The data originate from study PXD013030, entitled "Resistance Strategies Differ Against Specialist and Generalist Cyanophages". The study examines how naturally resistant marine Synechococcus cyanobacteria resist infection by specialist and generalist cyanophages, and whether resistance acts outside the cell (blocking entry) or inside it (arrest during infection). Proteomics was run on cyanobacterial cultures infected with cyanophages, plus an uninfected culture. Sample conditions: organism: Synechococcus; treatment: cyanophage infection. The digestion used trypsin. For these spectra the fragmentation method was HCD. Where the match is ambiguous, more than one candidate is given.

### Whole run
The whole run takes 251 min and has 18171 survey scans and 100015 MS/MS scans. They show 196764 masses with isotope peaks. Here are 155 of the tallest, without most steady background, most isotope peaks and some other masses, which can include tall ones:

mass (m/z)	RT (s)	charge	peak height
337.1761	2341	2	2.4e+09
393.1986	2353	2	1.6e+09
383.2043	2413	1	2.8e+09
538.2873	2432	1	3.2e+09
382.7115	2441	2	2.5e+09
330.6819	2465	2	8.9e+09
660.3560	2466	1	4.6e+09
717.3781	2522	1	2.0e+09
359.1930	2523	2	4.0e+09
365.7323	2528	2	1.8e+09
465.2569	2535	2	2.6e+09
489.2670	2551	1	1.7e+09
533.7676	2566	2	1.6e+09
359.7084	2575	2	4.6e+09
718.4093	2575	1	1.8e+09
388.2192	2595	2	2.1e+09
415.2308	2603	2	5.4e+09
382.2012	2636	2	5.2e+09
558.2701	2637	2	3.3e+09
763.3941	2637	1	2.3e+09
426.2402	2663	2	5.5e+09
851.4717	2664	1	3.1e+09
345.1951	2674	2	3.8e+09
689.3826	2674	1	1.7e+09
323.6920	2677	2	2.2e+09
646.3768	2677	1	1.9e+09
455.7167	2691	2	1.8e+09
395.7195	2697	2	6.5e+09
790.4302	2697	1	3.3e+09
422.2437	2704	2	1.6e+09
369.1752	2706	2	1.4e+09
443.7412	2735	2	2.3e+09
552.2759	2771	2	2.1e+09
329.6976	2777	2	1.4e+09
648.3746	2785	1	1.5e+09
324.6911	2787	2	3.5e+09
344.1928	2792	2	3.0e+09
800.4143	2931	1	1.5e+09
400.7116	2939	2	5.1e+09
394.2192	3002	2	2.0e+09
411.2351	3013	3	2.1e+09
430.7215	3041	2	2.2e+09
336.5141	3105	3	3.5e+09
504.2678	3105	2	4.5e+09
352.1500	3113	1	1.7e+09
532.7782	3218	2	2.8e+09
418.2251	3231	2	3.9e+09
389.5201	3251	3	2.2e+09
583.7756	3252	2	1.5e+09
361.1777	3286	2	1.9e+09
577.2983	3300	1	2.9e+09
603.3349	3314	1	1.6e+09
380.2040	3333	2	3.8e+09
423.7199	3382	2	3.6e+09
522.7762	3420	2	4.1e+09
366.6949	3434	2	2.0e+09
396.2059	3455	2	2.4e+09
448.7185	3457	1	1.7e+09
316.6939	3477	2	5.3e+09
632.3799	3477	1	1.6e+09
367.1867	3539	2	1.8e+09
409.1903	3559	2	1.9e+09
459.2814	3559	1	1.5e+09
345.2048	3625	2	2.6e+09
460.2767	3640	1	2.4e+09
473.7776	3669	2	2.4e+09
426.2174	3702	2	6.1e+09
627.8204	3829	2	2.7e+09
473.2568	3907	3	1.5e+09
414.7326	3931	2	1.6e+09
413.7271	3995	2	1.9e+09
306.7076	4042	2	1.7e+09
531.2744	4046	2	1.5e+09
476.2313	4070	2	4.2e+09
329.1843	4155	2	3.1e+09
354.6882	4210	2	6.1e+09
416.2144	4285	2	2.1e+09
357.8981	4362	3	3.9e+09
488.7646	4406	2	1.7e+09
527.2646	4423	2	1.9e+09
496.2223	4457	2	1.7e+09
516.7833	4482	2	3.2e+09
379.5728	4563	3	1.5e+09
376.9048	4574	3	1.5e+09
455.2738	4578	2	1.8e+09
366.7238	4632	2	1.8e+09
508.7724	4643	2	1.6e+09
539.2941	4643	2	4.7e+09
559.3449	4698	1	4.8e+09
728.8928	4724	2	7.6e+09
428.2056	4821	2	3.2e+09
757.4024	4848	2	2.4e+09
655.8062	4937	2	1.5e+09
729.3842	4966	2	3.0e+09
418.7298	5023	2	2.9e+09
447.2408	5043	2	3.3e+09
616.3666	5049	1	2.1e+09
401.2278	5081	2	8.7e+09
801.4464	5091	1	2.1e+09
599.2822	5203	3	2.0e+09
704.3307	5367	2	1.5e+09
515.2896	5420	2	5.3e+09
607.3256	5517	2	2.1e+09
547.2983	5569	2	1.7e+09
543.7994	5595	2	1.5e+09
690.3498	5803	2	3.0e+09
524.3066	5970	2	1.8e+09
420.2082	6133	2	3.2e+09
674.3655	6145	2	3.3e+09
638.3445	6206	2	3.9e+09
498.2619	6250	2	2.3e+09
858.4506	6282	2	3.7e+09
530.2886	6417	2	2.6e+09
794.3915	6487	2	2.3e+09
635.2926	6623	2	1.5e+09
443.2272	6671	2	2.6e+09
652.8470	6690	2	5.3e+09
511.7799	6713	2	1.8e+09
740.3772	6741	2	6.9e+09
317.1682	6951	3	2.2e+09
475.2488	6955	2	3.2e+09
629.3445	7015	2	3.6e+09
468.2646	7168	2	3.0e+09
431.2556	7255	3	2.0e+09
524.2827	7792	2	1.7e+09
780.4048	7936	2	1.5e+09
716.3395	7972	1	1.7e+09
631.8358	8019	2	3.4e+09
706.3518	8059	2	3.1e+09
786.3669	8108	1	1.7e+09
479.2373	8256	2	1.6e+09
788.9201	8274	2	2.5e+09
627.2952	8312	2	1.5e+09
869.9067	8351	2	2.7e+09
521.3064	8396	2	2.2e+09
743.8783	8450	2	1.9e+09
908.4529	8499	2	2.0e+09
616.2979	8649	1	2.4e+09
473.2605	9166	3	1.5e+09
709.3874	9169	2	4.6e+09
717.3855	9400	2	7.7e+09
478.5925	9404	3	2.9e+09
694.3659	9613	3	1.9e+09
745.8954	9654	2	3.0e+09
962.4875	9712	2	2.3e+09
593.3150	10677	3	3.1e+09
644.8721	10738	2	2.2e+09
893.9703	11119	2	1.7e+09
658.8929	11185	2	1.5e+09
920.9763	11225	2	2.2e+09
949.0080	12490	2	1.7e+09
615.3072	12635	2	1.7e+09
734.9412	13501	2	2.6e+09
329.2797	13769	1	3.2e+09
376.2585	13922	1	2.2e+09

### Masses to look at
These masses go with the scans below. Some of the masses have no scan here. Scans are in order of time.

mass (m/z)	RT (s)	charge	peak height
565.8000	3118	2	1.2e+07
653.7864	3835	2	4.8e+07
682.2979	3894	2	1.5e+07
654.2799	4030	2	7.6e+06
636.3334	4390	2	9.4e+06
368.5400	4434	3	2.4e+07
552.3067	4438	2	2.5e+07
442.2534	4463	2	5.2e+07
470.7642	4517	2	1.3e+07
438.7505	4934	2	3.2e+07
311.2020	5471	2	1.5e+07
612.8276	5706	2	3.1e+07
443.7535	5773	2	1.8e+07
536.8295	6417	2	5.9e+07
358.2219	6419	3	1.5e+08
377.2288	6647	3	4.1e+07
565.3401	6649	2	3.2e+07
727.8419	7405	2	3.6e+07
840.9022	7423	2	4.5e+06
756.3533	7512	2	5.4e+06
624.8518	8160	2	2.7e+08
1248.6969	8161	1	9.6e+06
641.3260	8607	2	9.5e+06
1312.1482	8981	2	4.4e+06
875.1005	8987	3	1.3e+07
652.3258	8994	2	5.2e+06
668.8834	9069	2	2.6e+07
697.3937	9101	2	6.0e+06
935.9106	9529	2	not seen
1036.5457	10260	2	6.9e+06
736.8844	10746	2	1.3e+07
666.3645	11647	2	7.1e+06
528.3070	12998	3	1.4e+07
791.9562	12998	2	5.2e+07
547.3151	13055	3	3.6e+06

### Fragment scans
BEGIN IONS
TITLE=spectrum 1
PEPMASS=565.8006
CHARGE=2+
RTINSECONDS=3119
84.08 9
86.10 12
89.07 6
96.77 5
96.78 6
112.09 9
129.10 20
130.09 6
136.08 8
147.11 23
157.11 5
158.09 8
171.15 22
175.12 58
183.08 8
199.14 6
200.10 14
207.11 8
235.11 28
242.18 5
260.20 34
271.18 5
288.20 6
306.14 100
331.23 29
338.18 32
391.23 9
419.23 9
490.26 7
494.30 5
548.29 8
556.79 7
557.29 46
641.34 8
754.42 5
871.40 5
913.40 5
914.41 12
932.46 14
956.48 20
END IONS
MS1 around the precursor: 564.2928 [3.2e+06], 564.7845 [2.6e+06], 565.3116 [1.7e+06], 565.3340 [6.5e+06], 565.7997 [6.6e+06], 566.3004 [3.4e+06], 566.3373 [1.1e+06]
Sequences that fit:
- RLNQELSDR: 60%
- none of these: 40%
Assigned peaks:
| m/z | ion |
|---|---|
| 86.10 | imm L/I |
| 112.09 | imm R-NH3 |
| 157.11 | y1-H2O |
| 158.09 | y1-NH3 |
| 175.12 | y1 |
| 490.26 | y4 |
| 556.79 | precursor-H2O²⁺ |
| 557.29 | precursor-NH3²⁺ |
| 641.34 | b5 |
| 754.42 | b6 |
| 956.48 | b8 |

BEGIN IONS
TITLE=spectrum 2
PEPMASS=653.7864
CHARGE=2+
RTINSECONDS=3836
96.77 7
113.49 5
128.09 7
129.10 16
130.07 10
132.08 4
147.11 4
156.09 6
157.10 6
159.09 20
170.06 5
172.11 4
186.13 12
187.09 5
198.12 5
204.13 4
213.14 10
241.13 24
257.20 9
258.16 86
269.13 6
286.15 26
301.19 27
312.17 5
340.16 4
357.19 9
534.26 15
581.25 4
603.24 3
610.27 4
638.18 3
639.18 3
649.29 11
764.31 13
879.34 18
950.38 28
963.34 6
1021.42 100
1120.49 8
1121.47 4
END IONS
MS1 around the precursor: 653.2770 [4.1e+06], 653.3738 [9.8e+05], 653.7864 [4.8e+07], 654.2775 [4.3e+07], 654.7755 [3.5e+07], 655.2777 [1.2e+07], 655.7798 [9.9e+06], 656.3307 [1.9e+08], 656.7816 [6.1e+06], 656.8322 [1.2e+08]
Sequences that fit:
- WVAADDDSSNAR: 99%
Assigned peaks:
| m/z | ion |
|---|---|
| 159.09 | imm W |
| 258.16 | a2 |
| 286.15 | b2 |
| 357.19 | b3 |
| 534.26 | y5 |
| 649.29 | y6 |
| 764.31 | y7 |
| 879.34 | y8 |
| 950.38 | y9 |
| 1021.42 | y10 |
| 1120.49 | y11 |

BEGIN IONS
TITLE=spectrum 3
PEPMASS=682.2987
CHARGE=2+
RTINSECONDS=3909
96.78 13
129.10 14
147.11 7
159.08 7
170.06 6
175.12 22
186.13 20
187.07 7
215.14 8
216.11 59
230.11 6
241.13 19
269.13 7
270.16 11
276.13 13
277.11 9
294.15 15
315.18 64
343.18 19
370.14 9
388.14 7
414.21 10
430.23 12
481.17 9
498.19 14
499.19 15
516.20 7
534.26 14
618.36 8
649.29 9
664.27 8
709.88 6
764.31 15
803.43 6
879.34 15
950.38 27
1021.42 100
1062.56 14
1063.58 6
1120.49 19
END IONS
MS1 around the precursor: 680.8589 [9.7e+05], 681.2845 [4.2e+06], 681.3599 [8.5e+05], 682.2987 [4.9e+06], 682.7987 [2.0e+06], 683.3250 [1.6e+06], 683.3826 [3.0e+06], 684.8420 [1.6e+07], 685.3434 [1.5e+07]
Against scan 2, the neutral mass is about 57.02 Da heavier. Recurring here: that scan's y5, y6, y7, y8, y9, y10 and y11. Moved by the same mass: scan 2's b2 to 343.18, b3 to 414.21.
Sequences that fit:
- (cam)-WVAADDDSSNAR: 85%
- none of these: 15%
Assigned peaks:
| m/z | ion |
|---|---|
| 159.08 | int AD-CO |
| 175.12 | y1 |
| 187.07 | int AD |
| 216.11 | a1 |
| 315.18 | a2 |
| 343.18 | b2 |
| 414.21 | b3 |
| 534.26 | y5 |
| 649.29 | y6 |
| 764.31 | y7 |
| 879.34 | y8 |
| 950.38 | y9 |
| 1021.42 | y10 |
| 1120.49 | y11 |

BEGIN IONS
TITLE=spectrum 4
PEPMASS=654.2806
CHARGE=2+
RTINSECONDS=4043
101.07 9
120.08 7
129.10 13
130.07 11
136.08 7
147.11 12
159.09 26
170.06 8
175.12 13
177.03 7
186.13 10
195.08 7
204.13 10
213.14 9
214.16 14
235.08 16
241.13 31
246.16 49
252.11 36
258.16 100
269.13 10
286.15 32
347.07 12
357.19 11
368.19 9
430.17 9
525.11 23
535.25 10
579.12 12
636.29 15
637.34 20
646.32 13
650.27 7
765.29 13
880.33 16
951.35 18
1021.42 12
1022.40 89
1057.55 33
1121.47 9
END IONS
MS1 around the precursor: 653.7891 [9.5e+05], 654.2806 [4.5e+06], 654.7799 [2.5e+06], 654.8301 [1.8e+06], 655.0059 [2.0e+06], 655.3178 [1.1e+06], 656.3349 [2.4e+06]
Relative to scan 2, the neutral mass is about 0.99 Da heavier. Shared peaks include that scan's b2 and b3. Shifted by that mass: scan 2's y5 to 535.25, y6 to 650.27, y7 to 765.29, y8 to 880.33, y9 to 951.35.
Sequences that fit:
- WVAADDDSSN(deam)AR: 99%
Assigned peaks:
| m/z | ion |
|---|---|
| 159.09 | imm W |
| 175.12 | y1 |
| 246.16 | y2 |
| 258.16 | a2 |
| 286.15 | b2 |
| 357.19 | b3 |
| 535.25 | y5 |
| 650.27 | y6 |
| 765.29 | y7 |
| 880.33 | y8 |
| 951.35 | y9 |
| 1022.40 | y10 |
| 1121.47 | y11 |

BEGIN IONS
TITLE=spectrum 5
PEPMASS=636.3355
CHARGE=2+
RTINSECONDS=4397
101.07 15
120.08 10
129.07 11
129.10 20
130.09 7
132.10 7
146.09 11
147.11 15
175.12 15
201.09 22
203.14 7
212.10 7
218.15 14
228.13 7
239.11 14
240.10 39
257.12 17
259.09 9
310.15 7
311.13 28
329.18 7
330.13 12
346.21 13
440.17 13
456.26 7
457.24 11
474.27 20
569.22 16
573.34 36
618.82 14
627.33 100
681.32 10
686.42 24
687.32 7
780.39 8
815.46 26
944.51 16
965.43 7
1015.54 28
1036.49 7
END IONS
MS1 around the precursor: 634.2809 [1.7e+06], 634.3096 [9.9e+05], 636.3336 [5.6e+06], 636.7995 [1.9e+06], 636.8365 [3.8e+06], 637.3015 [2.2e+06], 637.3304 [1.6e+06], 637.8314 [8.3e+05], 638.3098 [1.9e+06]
Sequences that fit:
- QQAEEIVQQAK: 99%
Assigned peaks:
| m/z | ion |
|---|---|
| 101.07 | a1 |
| 129.10 | y1-H2O |
| 130.09 | y1-NH3 |
| 147.11 | y1 |
| 201.09 | int AE |
| 218.15 | y2 |
| 228.13 | int VQ |
| 239.11 | b2-H2O |
| 240.10 | b2-NH3 |
| 257.12 | b2 |
| 259.09 | int EE |
| 310.15 | b3-H2O |
| 311.13 | b3-NH3 |
| 329.18 | y3-NH3 |
| 330.13 | int AEE |
| 346.21 | y3 |
| 440.17 | b4-NH3 |
| 457.24 | y4-NH3 |
| 474.27 | y4 |
| 569.22 | b5-NH3 |
| 573.34 | y5 |
| 627.33 | precursor-H2O²⁺ |
| 681.32 | b6-H2O |
| 686.42 | y6 |
| 780.39 | b7-H2O |
| 815.46 | y7 |
| 944.51 | y8 |
| 1015.54 | y9 |

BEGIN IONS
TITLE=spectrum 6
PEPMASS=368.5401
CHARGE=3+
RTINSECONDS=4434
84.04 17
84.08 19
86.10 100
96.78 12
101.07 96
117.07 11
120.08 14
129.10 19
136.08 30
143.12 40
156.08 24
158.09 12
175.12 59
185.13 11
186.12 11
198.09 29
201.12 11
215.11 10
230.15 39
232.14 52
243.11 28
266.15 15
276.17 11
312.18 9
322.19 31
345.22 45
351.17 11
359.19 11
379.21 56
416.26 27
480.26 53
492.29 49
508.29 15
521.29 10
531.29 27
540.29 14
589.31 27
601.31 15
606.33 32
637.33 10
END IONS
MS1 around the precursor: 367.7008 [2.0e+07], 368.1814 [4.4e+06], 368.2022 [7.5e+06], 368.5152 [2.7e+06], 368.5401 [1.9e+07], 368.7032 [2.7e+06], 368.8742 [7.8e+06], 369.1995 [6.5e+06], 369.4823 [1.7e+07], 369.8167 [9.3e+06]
Sequences that fit:
- TKEITDALGR: 99%
Assigned peaks:
| m/z | ion |
|---|---|
| 84.04 | imm E-H2O |
| 84.08 | imm K-NH3 |
| 86.10 | imm L/I |
| 158.09 | y1-NH3 |
| 175.12 | y1 |
| 215.11 | y2-NH3 |
| 230.15 | b2 |
| 232.14 | y2 |
| 266.15 | y5²⁺ |
| 345.22 | y3 |
| 359.19 | b3 |
| 416.26 | y4 |
| 531.29 | y5 |

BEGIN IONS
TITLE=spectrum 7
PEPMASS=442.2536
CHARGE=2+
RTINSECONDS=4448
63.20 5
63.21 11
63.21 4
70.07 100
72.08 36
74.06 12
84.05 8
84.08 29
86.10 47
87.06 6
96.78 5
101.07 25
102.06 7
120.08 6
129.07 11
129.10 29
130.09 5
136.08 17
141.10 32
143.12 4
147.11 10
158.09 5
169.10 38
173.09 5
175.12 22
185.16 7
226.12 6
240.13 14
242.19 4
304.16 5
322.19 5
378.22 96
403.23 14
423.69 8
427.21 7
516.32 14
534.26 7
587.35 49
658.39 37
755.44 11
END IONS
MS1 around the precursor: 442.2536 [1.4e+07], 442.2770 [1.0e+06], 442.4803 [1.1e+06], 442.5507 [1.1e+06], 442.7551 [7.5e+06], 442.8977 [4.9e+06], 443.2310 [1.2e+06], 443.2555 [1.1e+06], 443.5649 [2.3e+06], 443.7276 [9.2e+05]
Sequences that fit:
- GAPAALVER: 99%
Assigned peaks:
| m/z | ion |
|---|---|
| 70.07 | imm P |
| 72.08 | imm V |
| 84.05 | imm E-H2O |
| 86.10 | imm L/I |
| 101.07 | a2 |
| 102.06 | imm E |
| 129.07 | b2 |
| 141.10 | int AP-CO |
| 158.09 | y1-NH3 |
| 169.10 | int AP |
| 175.12 | y1 |
| 226.12 | b3 |
| 240.13 | int APA |
| 304.16 | y2 |
| 378.22 | y7²⁺ |
| 403.23 | y3 |
| 516.32 | y4 |
| 587.35 | y5 |
| 658.39 | y6 |
| 755.44 | y7 |

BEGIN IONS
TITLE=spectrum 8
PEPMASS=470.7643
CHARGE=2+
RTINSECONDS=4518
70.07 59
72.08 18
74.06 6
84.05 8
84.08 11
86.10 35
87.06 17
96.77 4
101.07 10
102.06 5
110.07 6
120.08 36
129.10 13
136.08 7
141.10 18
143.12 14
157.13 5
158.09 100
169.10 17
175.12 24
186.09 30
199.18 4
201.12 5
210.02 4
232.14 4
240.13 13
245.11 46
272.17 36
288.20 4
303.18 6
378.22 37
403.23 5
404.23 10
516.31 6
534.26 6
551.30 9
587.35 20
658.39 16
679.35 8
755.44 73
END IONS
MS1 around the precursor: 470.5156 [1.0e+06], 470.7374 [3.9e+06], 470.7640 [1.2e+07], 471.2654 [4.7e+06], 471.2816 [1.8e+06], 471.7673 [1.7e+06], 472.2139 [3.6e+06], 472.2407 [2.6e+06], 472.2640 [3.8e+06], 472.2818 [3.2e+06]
Compared with scan 7, the neutral mass is about 57.02 Da heavier. The peaks in common include that scan's y1, y3, y4, y5, y6, y7 and y7²⁺. Shifted by that mass: scan 7's b2 to 186.09.
Sequences that fit:
- (cam)-GAPAALVER: 70%
- none of these: 30%
Assigned peaks:
| m/z | ion |
|---|---|
| 70.07 | imm P |
| 72.08 | imm V |
| 84.05 | imm E-H2O |
| 86.10 | imm L/I |
| 87.06 | a1 |
| 102.06 | imm E |
| 141.10 | int AP-CO |
| 158.09 | a2 |
| 169.10 | int AP |
| 175.12 | y1 |
| 186.09 | b2 |
| 240.13 | int APA |
| 378.22 | y7²⁺ |
| 403.23 | y3 |
| 516.31 | y4 |
| 587.35 | y5 |
| 658.39 | y6 |
| 755.44 | y7 |

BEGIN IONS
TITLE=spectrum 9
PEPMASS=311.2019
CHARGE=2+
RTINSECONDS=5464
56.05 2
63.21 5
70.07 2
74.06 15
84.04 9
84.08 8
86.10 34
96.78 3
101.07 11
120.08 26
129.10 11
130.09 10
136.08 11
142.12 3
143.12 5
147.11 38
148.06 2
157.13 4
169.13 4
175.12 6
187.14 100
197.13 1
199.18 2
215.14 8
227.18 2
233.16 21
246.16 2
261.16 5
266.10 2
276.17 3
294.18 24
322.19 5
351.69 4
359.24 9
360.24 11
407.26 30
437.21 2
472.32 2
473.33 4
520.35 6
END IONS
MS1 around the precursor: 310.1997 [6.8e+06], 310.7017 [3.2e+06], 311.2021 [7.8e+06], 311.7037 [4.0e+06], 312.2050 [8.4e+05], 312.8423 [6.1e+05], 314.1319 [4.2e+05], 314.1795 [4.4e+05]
Sequences that fit: no reliable match

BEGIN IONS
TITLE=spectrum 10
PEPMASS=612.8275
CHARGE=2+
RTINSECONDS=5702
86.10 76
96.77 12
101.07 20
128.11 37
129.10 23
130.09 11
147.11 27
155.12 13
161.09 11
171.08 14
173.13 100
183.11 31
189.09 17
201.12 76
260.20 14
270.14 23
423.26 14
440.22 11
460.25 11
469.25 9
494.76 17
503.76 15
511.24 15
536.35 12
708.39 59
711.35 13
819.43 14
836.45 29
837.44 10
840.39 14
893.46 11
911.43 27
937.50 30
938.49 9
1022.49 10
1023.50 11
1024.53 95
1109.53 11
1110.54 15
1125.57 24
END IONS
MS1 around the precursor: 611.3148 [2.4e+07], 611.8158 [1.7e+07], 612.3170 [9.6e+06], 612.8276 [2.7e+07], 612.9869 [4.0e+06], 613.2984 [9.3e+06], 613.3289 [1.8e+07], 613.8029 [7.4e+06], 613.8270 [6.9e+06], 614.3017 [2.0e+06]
Sequences that fit:
- VTSTQGDLYLK: 99%
Assigned peaks:
| m/z | ion |
|---|---|
| 86.10 | imm L/I |
| 101.07 | imm Q |
| 129.10 | y1-H2O |
| 130.09 | y1-NH3 |
| 147.11 | y1 |
| 161.09 | int TS-CO |
| 171.08 | int TS-H2O |
| 173.13 | a2 |
| 183.11 | b2-H2O |
| 189.09 | int TS |
| 201.12 | b2 |
| 260.20 | y2 |
| 270.14 | b3-H2O |
| 423.26 | y3 |
| 460.25 | y8-H2O²⁺ |
| 469.25 | y8²⁺ |
| 503.76 | y9-H2O²⁺ |
| 536.35 | y4 |
| 708.39 | y6 |
| 819.43 | y7-NH3 |
| 836.45 | y7 |
| 937.50 | y8 |
| 1024.53 | y9 |
| 1125.57 | y10 |

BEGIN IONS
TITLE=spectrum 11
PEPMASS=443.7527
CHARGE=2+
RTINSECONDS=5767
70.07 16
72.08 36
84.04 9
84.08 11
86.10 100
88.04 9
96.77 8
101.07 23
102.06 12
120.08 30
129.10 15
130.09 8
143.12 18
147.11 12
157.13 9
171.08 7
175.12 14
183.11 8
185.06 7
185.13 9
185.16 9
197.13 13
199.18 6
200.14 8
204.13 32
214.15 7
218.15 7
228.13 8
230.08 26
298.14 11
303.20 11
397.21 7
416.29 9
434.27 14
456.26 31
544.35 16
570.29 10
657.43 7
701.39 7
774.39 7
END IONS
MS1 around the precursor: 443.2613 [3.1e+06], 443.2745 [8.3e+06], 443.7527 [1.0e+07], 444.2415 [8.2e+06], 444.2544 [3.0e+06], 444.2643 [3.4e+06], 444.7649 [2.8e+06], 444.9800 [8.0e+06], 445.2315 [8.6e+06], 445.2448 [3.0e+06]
Sequences that fit:
- (cam)-DGLNLVAK: 65%
- D(cam)GLNLVAK: 5%
- none of these: 30%
Assigned peaks, assuming the first:
| m/z | ion |
|---|---|
| 72.08 | imm V |
| 84.08 | imm K-NH3 |
| 86.10 | imm L/I |
| 88.04 | imm D |
| 129.10 | y1-H2O |
| 130.09 | y1-NH3 |
| 147.11 | y1 |
| 200.14 | y2-H2O |
| 218.15 | y2 |
| 230.08 | b2 |
| 544.35 | y5 |
| 570.29 | b5 |
| 657.43 | y6 |

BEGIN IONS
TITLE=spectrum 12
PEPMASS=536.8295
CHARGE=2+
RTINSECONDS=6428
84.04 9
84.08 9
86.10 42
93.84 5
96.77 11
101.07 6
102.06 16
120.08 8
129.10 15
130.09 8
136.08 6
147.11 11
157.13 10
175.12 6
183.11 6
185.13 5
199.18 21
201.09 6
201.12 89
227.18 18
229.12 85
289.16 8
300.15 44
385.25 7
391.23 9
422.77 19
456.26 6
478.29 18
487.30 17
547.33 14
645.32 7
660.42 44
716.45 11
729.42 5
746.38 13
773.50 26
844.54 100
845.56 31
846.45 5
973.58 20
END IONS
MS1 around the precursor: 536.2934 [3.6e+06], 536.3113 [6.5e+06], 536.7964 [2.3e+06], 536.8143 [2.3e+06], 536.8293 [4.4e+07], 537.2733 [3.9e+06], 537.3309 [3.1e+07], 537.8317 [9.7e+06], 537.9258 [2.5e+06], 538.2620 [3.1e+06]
Sequences that fit:
- VEAIIRPFK: 99%
Assigned peaks:
| m/z | ion |
|---|---|
| 84.04 | imm E-H2O |
| 84.08 | imm K-NH3 |
| 86.10 | imm L/I |
| 102.06 | imm E |
| 120.08 | imm F |
| 129.10 | y1-H2O |
| 130.09 | y1-NH3 |
| 147.11 | y1 |
| 157.13 | int AI-CO |
| 185.13 | int AI |
| 199.18 | int II-CO |
| 201.09 | int EA |
| 201.12 | a2 |
| 227.18 | int II |
| 229.12 | b2 |
| 300.15 | b3 |
| 391.23 | y3 |
| 422.77 | y7²⁺ |
| 478.29 | y8-H2O²⁺ |
| 487.30 | y8²⁺ |
| 547.33 | y4 |
| 660.42 | y5 |
| 773.50 | y6 |
| 844.54 | y7 |
| 973.58 | y8 |

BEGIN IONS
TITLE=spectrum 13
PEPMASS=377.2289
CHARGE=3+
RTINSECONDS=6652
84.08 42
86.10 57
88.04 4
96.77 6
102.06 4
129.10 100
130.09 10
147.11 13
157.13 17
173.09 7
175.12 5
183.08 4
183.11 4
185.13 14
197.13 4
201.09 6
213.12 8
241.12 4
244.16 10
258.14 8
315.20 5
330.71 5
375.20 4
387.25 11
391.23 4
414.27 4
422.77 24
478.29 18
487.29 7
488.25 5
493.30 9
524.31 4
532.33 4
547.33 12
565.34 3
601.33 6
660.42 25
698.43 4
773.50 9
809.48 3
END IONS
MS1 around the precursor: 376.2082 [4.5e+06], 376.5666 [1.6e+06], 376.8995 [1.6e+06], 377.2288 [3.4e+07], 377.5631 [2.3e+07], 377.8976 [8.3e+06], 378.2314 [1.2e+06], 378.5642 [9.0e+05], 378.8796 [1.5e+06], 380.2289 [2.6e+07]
Compared with scan 12, the neutral mass is about 57.02 Da heavier. Recurring here: that scan's y1, y3, y4, y5, y6, y7²⁺ and y8²⁺.
Sequences that fit:
- (cam)-VEAIIRPFK: 90%
Assigned peaks:
| m/z | ion |
|---|---|
| 84.08 | imm K-NH3 |
| 86.10 | imm L/I |
| 102.06 | imm E |
| 129.10 | a1 |
| 130.09 | y1-NH3 |
| 147.11 | y1 |
| 157.13 | int AI-CO |
| 173.09 | int EA-CO |
| 183.08 | int EA-H2O |
| 185.13 | int AI |
| 201.09 | int EA |
| 258.14 | a2 |
| 330.71 | y5²⁺ |
| 387.25 | y6²⁺ |
| 391.23 | y3 |
| 422.77 | y7²⁺ |
| 478.29 | y8-H2O²⁺ |
| 487.29 | y8²⁺ |
| 547.33 | y4 |
| 565.34 | precursor²⁺ |
| 660.42 | y5 |
| 773.50 | y6 |

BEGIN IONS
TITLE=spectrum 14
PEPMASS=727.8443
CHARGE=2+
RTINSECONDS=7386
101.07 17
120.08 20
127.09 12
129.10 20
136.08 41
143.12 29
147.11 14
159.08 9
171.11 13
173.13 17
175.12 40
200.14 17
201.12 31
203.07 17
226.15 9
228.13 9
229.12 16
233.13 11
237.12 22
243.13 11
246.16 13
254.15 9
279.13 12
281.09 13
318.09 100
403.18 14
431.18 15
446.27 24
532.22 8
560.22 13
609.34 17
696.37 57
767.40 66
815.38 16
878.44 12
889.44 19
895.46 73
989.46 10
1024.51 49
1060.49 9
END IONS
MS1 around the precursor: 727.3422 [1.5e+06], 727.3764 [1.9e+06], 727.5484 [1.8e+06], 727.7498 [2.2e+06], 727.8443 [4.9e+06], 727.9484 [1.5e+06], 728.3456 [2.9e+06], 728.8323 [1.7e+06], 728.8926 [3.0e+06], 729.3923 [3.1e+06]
Sequences that fit:
- SDDLEQASYSLAR: 99%
Assigned peaks:
| m/z | ion |
|---|---|
| 101.07 | imm Q |
| 136.08 | imm Y |
| 159.08 | int AS |
| 173.13 | int SL-CO |
| 175.12 | y1 |
| 201.12 | int SL |
| 203.07 | b2 |
| 229.12 | int DL |
| 243.13 | int LE |
| 246.16 | y2 |
| 318.09 | b3 |
| 403.18 | a4 |
| 431.18 | b4 |
| 446.27 | y4 |
| 532.22 | a5 |
| 560.22 | b5 |
| 609.34 | y5 |
| 696.37 | y6 |
| 767.40 | y7 |
| 878.44 | y8-NH3 |
| 895.46 | y8 |
| 1024.51 | y9 |

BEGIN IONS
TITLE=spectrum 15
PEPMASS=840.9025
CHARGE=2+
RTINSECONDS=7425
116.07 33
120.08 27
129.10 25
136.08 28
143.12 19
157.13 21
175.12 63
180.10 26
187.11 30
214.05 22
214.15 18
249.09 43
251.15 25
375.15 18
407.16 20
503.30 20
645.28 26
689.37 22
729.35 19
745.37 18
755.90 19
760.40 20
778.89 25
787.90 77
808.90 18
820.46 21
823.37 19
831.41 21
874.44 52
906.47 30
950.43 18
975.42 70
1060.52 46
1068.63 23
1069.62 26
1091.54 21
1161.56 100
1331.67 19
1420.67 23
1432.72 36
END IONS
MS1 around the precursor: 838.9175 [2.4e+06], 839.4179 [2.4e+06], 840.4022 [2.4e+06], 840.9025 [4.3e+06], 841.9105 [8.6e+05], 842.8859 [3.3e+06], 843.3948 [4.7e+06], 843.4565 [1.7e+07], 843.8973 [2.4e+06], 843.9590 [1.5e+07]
Sequences that fit:
- TM(ox)TGITWNAADQTVR: 99%
Assigned peaks:
| m/z | ion |
|---|---|
| 175.12 | y1 |
| 249.09 | b2 |
| 407.16 | b4 |
| 503.30 | y4 |
| 689.37 | y6 |
| 760.40 | y7 |
| 874.44 | y8 |
| 975.42 | b9-NH3 |
| 1060.52 | y9 |
| 1161.56 | y10 |
| 1331.67 | y12 |
| 1432.72 | y13 |

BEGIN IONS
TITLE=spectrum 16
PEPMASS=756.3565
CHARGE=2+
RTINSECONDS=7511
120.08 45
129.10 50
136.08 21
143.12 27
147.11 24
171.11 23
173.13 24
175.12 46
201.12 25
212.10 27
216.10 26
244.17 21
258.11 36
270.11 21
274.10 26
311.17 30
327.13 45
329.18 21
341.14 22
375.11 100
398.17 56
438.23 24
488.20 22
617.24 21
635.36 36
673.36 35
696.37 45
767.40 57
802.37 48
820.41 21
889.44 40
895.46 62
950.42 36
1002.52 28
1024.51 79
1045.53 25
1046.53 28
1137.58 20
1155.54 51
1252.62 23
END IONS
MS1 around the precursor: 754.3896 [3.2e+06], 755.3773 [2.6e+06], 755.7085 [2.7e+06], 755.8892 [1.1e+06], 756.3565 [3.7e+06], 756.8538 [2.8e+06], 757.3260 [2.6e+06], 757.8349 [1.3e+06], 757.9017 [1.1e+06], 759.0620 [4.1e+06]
Relative to scan 14, the neutral mass is about 57.02 Da heavier. Shared peaks include scan 14's y1, y6, y7, y8 and y9. Moved by the same mass: that scan's b3 to 375.11, b4 to 488.20, b5 to 617.24.
Sequences that fit:
- (cam)-SDDLEQASYSLAR: 70%
- none of these: 30%
Assigned peaks:
| m/z | ion |
|---|---|
| 136.08 | imm Y |
| 175.12 | y1 |
| 375.11 | b3 |
| 488.20 | b4 |
| 617.24 | b5 |
| 696.37 | y6 |
| 767.40 | y7 |
| 895.46 | y8 |
| 1024.51 | y9 |
| 1137.58 | y10 |
| 1252.62 | y11 |

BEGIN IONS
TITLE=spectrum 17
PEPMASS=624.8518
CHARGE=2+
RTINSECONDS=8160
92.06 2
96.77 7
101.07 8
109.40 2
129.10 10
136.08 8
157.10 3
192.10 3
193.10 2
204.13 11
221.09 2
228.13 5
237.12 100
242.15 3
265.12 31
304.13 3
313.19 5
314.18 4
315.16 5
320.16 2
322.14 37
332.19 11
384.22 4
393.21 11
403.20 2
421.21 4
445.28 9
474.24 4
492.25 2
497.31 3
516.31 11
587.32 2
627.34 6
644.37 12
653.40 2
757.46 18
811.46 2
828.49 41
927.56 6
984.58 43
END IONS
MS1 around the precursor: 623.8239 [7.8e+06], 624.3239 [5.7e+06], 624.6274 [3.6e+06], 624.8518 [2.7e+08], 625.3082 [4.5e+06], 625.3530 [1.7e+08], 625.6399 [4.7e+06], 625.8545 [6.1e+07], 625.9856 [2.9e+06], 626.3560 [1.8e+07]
Sequences that fit:
- TYGVALQALQGK: 99%
Assigned peaks:
| m/z | ion |
|---|---|
| 101.07 | imm Q |
| 129.10 | y1-H2O |
| 136.08 | imm Y |
| 157.10 | int GV |
| 193.10 | int YG-CO |
| 204.13 | y2 |
| 221.09 | int YG |
| 228.13 | int GVA |
| 237.12 | a2 |
| 242.15 | int LQ |
| 265.12 | b2 |
| 304.13 | b3-H2O |
| 313.19 | int ALQ |
| 314.18 | y3-H2O |
| 315.16 | y3-NH3 |
| 320.16 | int YGV |
| 322.14 | b3 |
| 332.19 | y3 |
| 384.22 | int ALQA |
| 393.21 | a4 |
| 403.20 | b4-H2O |
| 421.21 | b4 |
| 445.28 | y4 |
| 474.24 | b5-H2O |
| 492.25 | b5 |
| 516.31 | y5 |
| 587.32 | b6-H2O |
| 627.34 | y6-NH3 |
| 644.37 | y6 |
| 757.46 | y7 |
| 811.46 | y8-NH3 |
| 828.49 | y8 |
| 927.56 | y9 |
| 984.58 | y10 |

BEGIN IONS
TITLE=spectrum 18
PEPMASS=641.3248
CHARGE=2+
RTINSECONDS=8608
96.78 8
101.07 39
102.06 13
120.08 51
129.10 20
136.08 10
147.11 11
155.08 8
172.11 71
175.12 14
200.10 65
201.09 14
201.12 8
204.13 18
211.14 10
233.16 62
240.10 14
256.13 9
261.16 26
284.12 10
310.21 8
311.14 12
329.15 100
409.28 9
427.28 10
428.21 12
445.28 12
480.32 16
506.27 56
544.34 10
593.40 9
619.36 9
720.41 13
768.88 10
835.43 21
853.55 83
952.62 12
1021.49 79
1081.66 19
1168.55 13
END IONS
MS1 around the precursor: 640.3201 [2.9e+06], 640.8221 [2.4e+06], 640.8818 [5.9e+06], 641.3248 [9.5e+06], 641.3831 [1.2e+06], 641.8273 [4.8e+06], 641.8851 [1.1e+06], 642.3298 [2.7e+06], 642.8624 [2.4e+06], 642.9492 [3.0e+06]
Sequences that fit:
- IFGEDTIPYAR: 99%
Assigned peaks:
| m/z | ion |
|---|---|
| 102.06 | imm E |
| 120.08 | imm F |
| 136.08 | imm Y |
| 175.12 | y1 |
| 233.16 | a2 |
| 261.16 | b2 |
| 506.27 | y4 |
| 619.36 | y5 |
| 835.43 | y7 |
| 1021.49 | y9 |

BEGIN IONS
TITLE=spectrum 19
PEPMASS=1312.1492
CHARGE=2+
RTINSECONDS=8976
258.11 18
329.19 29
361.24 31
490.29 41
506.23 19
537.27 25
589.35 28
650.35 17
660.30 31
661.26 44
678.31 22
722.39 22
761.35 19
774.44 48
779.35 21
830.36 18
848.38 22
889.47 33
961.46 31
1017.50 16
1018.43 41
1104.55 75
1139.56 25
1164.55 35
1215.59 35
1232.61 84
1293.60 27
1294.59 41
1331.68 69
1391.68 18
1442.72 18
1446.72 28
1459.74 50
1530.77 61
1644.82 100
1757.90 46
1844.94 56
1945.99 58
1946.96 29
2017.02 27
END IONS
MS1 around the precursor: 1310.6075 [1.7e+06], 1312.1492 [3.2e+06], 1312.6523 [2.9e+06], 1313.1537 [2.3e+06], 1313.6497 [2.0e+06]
Sequences that fit:
- TFQETATSLNAQVQSQDGQVETLK: 99%
Assigned peaks:
| m/z | ion |
|---|---|
| 258.11 | int QE |
| 361.24 | y3 |
| 490.29 | y4 |
| 506.23 | b4 |
| 589.35 | y5 |
| 660.30 | b6-H2O |
| 678.31 | b6 |
| 761.35 | b7-H2O |
| 774.44 | y7 |
| 779.35 | b7 |
| 848.38 | b8-H2O |
| 889.47 | y8 |
| 961.46 | b9-H2O |
| 1104.55 | y10 |
| 1164.55 | b11 |
| 1215.59 | y11-NH3 |
| 1232.61 | y11 |
| 1331.68 | y12 |
| 1391.68 | b13 |
| 1442.72 | y13-NH3 |
| 1459.74 | y13 |
| 1530.77 | y14 |
| 1644.82 | y15 |
| 1757.90 | y16 |
| 1844.94 | y17 |
| 1945.99 | y18 |
| 2017.02 | y19 |

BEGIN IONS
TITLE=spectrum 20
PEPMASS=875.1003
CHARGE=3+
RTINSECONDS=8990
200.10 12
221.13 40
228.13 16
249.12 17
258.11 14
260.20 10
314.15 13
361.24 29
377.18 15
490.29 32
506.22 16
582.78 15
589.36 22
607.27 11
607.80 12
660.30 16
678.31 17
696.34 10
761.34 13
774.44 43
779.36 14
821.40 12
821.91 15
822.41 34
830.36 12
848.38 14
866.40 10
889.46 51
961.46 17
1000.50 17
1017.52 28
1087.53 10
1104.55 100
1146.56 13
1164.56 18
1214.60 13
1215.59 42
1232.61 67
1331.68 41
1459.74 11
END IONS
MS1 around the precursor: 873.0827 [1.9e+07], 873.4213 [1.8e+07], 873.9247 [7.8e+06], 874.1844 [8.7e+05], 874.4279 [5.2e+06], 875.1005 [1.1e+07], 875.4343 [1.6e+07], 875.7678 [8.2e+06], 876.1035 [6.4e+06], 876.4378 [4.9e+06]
The same neutral mass as scan 19, at another charge and at about the same time. The peaks in common include that scan's y4, y5, y7, y8, y10, y11, y12 and y13.
Sequences that fit:
- TFQETATSLNAQVQSQDGQVETLK: 99%
Assigned peaks:
| m/z | ion |
|---|---|
| 200.10 | int AQ |
| 221.13 | a2 |
| 228.13 | int LN |
| 249.12 | b2 |
| 258.11 | int QE |
| 260.20 | y2 |
| 314.15 | int NAQ |
| 361.24 | y3 |
| 377.18 | b3 |
| 490.29 | y4 |
| 506.22 | b4 |
| 589.36 | y5 |
| 607.27 | b5 |
| 607.80 | y11-H2O²⁺ |
| 660.30 | b6-H2O |
| 678.31 | b6 |
| 761.34 | b7-H2O |
| 774.44 | y7 |
| 779.36 | b7 |
| 848.38 | b8-H2O |
| 866.40 | b8 |
| 889.46 | y8 |
| 961.46 | b9-H2O |
| 1000.50 | y9-NH3 |
| 1017.52 | y9 |
| 1087.53 | y10-NH3 |
| 1104.55 | y10 |
| 1164.56 | b11 |
| 1214.60 | y11-H2O |
| 1215.59 | y11-NH3 |
| 1232.61 | y11 |
| 1331.68 | y12 |
| 1459.74 | y13 |

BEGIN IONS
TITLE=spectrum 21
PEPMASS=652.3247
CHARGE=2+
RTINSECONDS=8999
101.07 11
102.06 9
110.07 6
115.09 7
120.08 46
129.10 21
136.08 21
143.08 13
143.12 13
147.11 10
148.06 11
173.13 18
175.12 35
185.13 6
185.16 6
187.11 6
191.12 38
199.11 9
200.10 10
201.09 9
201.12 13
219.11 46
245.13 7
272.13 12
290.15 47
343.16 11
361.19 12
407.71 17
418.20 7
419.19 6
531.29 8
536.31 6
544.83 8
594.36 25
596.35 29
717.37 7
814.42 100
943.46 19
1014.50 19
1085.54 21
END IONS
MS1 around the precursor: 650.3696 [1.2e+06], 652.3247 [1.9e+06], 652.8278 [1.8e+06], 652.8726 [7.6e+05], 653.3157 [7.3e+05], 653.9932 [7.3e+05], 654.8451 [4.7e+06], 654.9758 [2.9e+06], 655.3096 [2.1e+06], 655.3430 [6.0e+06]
Sequences that fit:
- AFAAEPWLQDR: 99%
Assigned peaks:
| m/z | ion |
|---|---|
| 120.08 | imm F |
| 175.12 | y1 |
| 191.12 | a2 |
| 201.09 | int AE |
| 219.11 | b2 |
| 290.15 | b3 |
| 361.19 | b4 |
| 407.71 | y6²⁺ |
| 418.20 | y3 |
| 419.19 | int FAAE |
| 531.29 | y4 |
| 717.37 | y5 |
| 814.42 | y6 |
| 943.46 | y7 |
| 1014.50 | b9 |
| 1085.54 | y9 |

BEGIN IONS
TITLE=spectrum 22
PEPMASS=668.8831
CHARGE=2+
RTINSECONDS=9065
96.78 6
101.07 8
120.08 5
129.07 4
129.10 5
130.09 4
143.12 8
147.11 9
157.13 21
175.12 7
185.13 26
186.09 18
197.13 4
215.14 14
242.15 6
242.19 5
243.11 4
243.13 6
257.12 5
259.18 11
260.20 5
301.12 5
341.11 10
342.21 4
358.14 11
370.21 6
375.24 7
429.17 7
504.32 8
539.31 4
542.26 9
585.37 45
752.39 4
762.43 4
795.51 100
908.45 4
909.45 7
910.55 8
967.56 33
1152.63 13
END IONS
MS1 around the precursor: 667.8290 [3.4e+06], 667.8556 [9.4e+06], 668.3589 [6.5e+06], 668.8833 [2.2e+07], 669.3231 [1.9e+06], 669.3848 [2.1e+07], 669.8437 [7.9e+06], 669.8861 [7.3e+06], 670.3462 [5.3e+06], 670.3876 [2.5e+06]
Sequences that fit:
- LAGQGDPLPLSLR: 99%
Assigned peaks:
| m/z | ion |
|---|---|
| 101.07 | imm Q |
| 129.07 | int AG |
| 157.13 | a2 |
| 175.12 | y1 |
| 185.13 | b2 |
| 186.09 | int GQ |
| 242.15 | b3 |
| 243.11 | int GQG |
| 257.12 | int AGQ |
| 301.12 | int QGD |
| 342.21 | a4 |
| 358.14 | int GQGD |
| 370.21 | b4 |
| 375.24 | y3 |
| 539.31 | y10-H2O²⁺ |
| 542.26 | b6 |
| 585.37 | y5 |
| 752.39 | b8 |
| 795.51 | y7 |
| 967.56 | y9 |
| 1152.63 | y11 |

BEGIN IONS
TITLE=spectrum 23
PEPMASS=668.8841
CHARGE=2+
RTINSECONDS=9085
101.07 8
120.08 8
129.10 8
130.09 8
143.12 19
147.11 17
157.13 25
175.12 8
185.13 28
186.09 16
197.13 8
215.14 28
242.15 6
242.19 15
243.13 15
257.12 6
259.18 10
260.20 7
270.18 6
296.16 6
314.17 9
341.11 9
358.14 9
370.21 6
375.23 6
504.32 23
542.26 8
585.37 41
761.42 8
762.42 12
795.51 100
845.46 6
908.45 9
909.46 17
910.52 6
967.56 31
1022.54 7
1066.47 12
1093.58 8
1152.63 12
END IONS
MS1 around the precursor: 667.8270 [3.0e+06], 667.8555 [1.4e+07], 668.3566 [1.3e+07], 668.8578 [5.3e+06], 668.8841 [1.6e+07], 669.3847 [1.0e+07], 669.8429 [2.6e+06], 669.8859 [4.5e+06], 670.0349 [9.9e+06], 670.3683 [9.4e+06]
The same precursor as scan 22 and at about the same time. The peaks in common include scan 22's b4, b6, y1, y3, y5, y7, y9 and y11.
Sequences that fit:
- LAGQGDPLPLSLR: 99%
Assigned peaks:
| m/z | ion |
|---|---|
| 101.07 | imm Q |
| 157.13 | a2 |
| 175.12 | y1 |
| 185.13 | b2 |
| 186.09 | int GQ |
| 242.15 | b3 |
| 257.12 | int AGQ |
| 358.14 | int GQGD |
| 370.21 | b4 |
| 375.23 | y3 |
| 542.26 | b6 |
| 585.37 | y5 |
| 795.51 | y7 |
| 967.56 | y9 |
| 1152.63 | y11 |
Probably mixed in: ELALM(ox)EQPFIK (2+), giving y1 147.11, b2 243.13, y2 260.20, b3 314.17, y4 504.32, y6 761.42, y7 908.45

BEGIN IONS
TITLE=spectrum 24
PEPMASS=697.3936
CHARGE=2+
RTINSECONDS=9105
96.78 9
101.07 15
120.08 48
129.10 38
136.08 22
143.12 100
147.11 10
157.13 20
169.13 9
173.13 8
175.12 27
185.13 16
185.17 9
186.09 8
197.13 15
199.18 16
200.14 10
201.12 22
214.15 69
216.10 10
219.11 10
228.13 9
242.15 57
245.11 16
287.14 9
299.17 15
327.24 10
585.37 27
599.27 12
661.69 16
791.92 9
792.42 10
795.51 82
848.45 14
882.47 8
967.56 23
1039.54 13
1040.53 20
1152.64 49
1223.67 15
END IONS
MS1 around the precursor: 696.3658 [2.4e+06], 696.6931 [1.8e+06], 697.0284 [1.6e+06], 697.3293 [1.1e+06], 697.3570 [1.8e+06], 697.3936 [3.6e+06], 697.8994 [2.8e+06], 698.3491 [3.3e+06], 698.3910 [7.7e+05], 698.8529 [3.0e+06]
Against scan 23, the neutral mass is about 57.02 Da heavier. Recurring here: scan 23's y1, y5, y7, y9 and y11. Shifted by that mass: scan 23's b2 to 242.15, b3 to 299.17, b6 to 599.27.
Sequences that fit:
- (cam)-LAGQGDPLPLSLR: 75%
- none of these: 25%
Assigned peaks:
| m/z | ion |
|---|---|
| 101.07 | imm Q |
| 143.12 | a1 |
| 173.13 | int LS-CO |
| 175.12 | y1 |
| 186.09 | int GQ |
| 201.12 | int LS |
| 214.15 | a2 |
| 242.15 | b2 |
| 299.17 | b3 |
| 585.37 | y5 |
| 599.27 | b6 |
| 795.51 | y7 |
| 967.56 | y9 |
| 1152.64 | y11 |
| 1223.67 | y12 |

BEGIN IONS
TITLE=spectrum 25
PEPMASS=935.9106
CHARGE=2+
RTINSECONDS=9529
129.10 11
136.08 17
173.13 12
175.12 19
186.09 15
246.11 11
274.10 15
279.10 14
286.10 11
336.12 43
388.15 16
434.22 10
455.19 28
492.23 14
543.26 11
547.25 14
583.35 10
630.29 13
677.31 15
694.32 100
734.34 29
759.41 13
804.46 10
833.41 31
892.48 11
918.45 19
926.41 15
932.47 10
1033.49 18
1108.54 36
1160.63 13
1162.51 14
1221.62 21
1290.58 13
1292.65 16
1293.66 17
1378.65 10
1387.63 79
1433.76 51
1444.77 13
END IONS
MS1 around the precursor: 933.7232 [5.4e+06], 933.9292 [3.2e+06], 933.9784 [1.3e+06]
Sequences that fit:
- YDGFPGAEDLQQDMQR via the M+1 peak: 99%
Assigned peaks:
| m/z | ion |
|---|---|
| 136.08 | imm Y |
| 175.12 | y1 |
| 279.10 | b2 |
| 336.12 | b3 |
| 434.22 | y3 |
| 677.31 | y5 |
| 694.32 | y12²⁺ |
| 918.45 | y7 |
| 926.41 | precursor-H2O²⁺ |
| 1033.49 | y8 |
| 1162.51 | y9 |
| 1290.58 | y11 |
| 1387.63 | y12 |

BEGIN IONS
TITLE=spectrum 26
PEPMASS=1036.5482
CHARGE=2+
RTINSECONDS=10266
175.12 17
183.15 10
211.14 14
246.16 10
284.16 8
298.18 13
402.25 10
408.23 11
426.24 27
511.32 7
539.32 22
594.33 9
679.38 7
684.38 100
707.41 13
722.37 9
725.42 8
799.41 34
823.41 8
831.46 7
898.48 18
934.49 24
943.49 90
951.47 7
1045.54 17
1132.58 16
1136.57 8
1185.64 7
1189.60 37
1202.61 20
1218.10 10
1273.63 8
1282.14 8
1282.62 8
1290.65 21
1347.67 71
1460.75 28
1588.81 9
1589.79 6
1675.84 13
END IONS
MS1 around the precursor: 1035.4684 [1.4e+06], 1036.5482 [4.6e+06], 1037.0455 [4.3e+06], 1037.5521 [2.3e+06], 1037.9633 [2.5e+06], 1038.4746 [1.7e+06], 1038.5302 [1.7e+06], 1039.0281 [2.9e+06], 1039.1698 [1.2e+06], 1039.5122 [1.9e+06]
Sequences that fit:
- SVPLSQLGTGSFVDPANGVAR: 90%
Assigned peaks:
| m/z | ion |
|---|---|
| 175.12 | y1 |
| 183.15 | int PL-CO |
| 211.14 | int PL |
| 246.16 | y2 |
| 284.16 | b3 |
| 298.18 | int PLS |
| 402.25 | y4 |
| 426.24 | int PLSQ |
| 539.32 | int PLSQL |
| 594.33 | b6-H2O |
| 684.38 | y7 |
| 707.41 | b7-H2O |
| 722.37 | y15-NH3²⁺ |
| 725.42 | b7 |
| 799.41 | y8 |
| 898.48 | y9 |
| 934.49 | y19-H2O²⁺ |
| 943.49 | y19²⁺ |
| 1045.54 | y10 |
| 1132.58 | y11 |
| 1189.60 | y12 |
| 1290.65 | y13 |
| 1347.67 | y14 |
| 1460.75 | y15 |
| 1588.81 | y16 |
| 1675.84 | y17 |

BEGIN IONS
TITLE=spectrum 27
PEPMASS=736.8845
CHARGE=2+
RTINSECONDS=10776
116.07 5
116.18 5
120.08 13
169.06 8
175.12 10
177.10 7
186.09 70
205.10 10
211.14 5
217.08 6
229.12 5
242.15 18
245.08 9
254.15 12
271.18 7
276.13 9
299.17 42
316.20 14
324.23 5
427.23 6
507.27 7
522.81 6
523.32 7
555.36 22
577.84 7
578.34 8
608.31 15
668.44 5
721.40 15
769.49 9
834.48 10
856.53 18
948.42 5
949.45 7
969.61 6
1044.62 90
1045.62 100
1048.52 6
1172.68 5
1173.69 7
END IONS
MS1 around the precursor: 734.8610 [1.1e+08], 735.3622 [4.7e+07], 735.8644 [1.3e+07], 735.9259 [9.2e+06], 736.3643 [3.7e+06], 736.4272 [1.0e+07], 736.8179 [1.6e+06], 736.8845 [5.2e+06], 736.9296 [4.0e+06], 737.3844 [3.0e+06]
Sequences that fit:
- DESGDLSTLPGLLR: 90%
Assigned peaks:
| m/z | ion |
|---|---|
| 175.12 | y1 |
| 217.08 | a2 |
| 245.08 | b2 |
| 271.18 | y2-NH3 |
| 555.36 | y5 |
| 668.44 | y6 |
| 769.49 | y7 |
| 856.53 | y8 |
| 969.61 | y9 |
Probably mixed in: ANLQPLLITGFQR (2+), giving b2 186.09, b3 299.17, b4 427.23, y4 507.27, y5 608.31, y6 721.40, y7 834.48, y9 1044.62, y10 1172.68

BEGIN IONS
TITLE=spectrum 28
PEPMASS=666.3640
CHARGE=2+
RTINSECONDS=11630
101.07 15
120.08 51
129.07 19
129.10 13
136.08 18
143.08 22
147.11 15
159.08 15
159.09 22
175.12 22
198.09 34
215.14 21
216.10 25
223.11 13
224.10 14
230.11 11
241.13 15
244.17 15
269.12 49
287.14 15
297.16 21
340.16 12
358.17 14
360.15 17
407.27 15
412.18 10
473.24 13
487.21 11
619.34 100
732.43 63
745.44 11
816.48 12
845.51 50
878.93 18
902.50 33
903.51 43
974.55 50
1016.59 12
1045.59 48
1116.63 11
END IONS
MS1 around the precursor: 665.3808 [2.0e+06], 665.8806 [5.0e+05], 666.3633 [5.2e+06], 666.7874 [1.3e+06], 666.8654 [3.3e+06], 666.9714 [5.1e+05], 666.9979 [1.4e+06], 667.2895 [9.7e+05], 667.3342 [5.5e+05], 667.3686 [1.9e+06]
Sequences that fit:
- GASAAEILPDFLK: 99%
Assigned peaks:
| m/z | ion |
|---|---|
| 101.07 | a2 |
| 120.08 | imm F |
| 129.07 | b2 |
| 129.10 | y1-H2O |
| 143.08 | int AA |
| 147.11 | y1 |
| 159.08 | int AS |
| 198.09 | b3-H2O |
| 216.10 | b3 |
| 230.11 | int ASA |
| 269.12 | b4-H2O |
| 287.14 | b4 |
| 340.16 | b5-H2O |
| 358.17 | b5 |
| 360.15 | int PDF |
| 407.27 | y3 |
| 473.24 | int LPDF |
| 487.21 | b6 |
| 619.34 | y5 |
| 732.43 | y6 |
| 845.51 | y7 |
| 974.55 | y8 |
| 1045.59 | y9 |
| 1116.63 | y10 |

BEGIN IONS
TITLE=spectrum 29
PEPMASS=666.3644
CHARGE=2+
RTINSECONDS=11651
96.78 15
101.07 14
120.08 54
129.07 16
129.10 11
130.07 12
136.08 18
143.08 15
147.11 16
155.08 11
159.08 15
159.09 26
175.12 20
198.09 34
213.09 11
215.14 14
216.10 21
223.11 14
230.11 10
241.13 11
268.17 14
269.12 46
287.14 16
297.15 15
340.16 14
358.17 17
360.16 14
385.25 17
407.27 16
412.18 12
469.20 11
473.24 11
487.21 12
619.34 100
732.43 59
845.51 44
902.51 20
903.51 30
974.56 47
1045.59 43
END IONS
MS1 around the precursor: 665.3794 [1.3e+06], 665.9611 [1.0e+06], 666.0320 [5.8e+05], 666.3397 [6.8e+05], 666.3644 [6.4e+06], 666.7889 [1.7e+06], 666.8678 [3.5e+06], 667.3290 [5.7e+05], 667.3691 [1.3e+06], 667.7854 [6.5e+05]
The same precursor as scan 28 and at about the same time. Recurring here: that scan's b6, y1, y3, y5, y6, y7, y8 and y9.
Sequences that fit:
- GASAAEILPDFLK: 99%
Assigned peaks:
| m/z | ion |
|---|---|
| 101.07 | a2 |
| 120.08 | imm F |
| 129.07 | b2 |
| 129.10 | y1-H2O |
| 143.08 | int AA |
| 147.11 | y1 |
| 159.08 | int AS |
| 198.09 | b3-H2O |
| 213.09 | int PD |
| 216.10 | b3 |
| 230.11 | int ASA |
| 269.12 | b4-H2O |
| 287.14 | b4 |
| 340.16 | b5-H2O |
| 358.17 | b5 |
| 360.16 | int PDF |
| 407.27 | y3 |
| 469.20 | b6-H2O |
| 473.24 | int LPDF |
| 487.21 | b6 |
| 619.34 | y5 |
| 732.43 | y6 |
| 845.51 | y7 |
| 974.56 | y8 |
| 1045.59 | y9 |

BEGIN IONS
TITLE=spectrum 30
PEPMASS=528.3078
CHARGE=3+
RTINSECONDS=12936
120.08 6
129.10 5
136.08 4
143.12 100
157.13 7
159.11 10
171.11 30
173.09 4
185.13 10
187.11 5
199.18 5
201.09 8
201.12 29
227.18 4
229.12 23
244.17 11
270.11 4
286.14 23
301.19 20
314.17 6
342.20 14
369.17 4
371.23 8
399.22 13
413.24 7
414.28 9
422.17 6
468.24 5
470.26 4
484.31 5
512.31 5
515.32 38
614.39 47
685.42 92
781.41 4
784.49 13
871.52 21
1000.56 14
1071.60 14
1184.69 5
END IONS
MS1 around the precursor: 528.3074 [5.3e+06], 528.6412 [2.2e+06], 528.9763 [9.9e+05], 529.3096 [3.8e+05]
Sequences that fit:
- GIDILAESVAVTLGPK: 99%
Assigned peaks:
| m/z | ion |
|---|---|
| 129.10 | y1-H2O |
| 143.12 | a2 |
| 157.13 | int LA-CO |
| 159.11 | int SV-CO |
| 171.11 | b2 |
| 173.09 | int AE-CO |
| 185.13 | int LA |
| 187.11 | int SV |
| 199.18 | int IL-CO |
| 201.09 | int AE |
| 201.12 | int VT |
| 227.18 | int IL |
| 229.12 | int ID |
| 244.17 | y2 |
| 286.14 | b3 |
| 301.19 | y3 |
| 314.17 | int LAE |
| 342.20 | int IDI |
| 371.23 | a4 |
| 399.22 | b4 |
| 413.24 | int DILA |
| 414.28 | y4 |
| 484.31 | a5 |
| 512.31 | b5 |
| 515.32 | y5 |
| 614.39 | y6 |
| 685.42 | y7 |
| 781.41 | b8-H2O |
| 784.49 | y8 |
| 871.52 | y9 |
| 1000.56 | y10 |
| 1071.60 | y11 |
| 1184.69 | y12 |

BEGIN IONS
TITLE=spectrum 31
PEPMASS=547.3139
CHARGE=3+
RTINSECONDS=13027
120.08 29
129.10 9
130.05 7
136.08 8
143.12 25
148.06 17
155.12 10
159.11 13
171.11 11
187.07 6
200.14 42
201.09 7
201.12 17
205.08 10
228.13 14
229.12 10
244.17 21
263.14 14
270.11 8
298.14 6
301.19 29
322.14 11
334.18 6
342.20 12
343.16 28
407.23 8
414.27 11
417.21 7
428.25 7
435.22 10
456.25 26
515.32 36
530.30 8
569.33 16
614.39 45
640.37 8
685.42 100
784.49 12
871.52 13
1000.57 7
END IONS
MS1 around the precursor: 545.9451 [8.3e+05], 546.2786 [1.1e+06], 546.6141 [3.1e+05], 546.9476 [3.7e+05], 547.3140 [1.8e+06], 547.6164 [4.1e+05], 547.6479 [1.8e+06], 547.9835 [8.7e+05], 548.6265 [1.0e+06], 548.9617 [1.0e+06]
Relative to scan 30, this peptide measures about 57.02 Da heavier. Recurring here: scan 30's y3, y4, y5, y6, y7, y8, y9 and y10. Shifted by that mass: scan 30's b2 to 228.13, b3 to 343.16, b4 to 456.25, b5 to 569.33.
Sequences that fit:
- (cam)-GIDILAESVAVTLGPK: 65%
- none of these: 35%
Assigned peaks:
| m/z | ion |
|---|---|
| 129.10 | y1-H2O |
| 143.12 | int VA-CO |
| 171.11 | int VA |
| 200.14 | a2 |
| 201.09 | int AE |
| 201.12 | int VT |
| 228.13 | b2 |
| 229.12 | int ID |
| 244.17 | y2 |
| 301.19 | y3 |
| 342.20 | int IDI |
| 343.16 | b3 |
| 414.27 | y4 |
| 428.25 | a4 |
| 456.25 | b4 |
| 515.32 | y5 |
| 569.33 | b5 |
| 614.39 | y6 |
| 640.37 | b6 |
| 685.42 | y7 |
| 784.49 | y8 |
| 871.52 | y9 |
| 1000.57 | y10 |

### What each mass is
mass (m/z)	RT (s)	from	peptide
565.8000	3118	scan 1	RLNQELSDR (uncertain)
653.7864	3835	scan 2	WVAADDDSSNAR
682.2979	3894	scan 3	(cam)-WVAADDDSSNAR
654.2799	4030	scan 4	WVAADDDSSN(deam)AR
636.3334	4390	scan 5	QQAEEIVQQAK
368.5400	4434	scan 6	TKEITDALGR
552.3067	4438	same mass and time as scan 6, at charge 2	TKEITDALGR
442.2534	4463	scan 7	GAPAALVER
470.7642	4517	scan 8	(cam)-GAPAALVER (uncertain)
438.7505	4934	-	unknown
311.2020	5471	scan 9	unknown
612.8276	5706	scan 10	VTSTQGDLYLK
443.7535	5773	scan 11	(cam)-DGLNLVAK (uncertain)
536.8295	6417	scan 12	VEAIIRPFK
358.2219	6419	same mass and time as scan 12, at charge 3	VEAIIRPFK
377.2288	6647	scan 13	(cam)-VEAIIRPFK
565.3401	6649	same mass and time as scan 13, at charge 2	(cam)-VEAIIRPFK
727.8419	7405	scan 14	SDDLEQASYSLAR
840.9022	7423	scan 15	TM(ox)TGITWNAADQTVR
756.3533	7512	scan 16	(cam)-SDDLEQASYSLAR (uncertain)
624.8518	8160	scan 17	TYGVALQALQGK
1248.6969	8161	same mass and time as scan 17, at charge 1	TYGVALQALQGK
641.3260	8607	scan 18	IFGEDTIPYAR
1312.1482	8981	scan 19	TFQETATSLNAQVQSQDGQVETLK
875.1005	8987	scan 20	TFQETATSLNAQVQSQDGQVETLK
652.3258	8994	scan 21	AFAAEPWLQDR
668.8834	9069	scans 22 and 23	LAGQGDPLPLSLR
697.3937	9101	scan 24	(cam)-LAGQGDPLPLSLR (uncertain)
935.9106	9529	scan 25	YDGFPGAEDLQQDMQR via the M+1 peak
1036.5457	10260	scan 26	SVPLSQLGTGSFVDPANGVAR
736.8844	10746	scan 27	DESGDLSTLPGLLR
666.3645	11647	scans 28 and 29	GASAAEILPDFLK
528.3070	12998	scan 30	GIDILAESVAVTLGPK
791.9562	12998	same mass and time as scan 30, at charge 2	GIDILAESVAVTLGPK
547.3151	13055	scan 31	(cam)-GIDILAESVAVTLGPK (uncertain)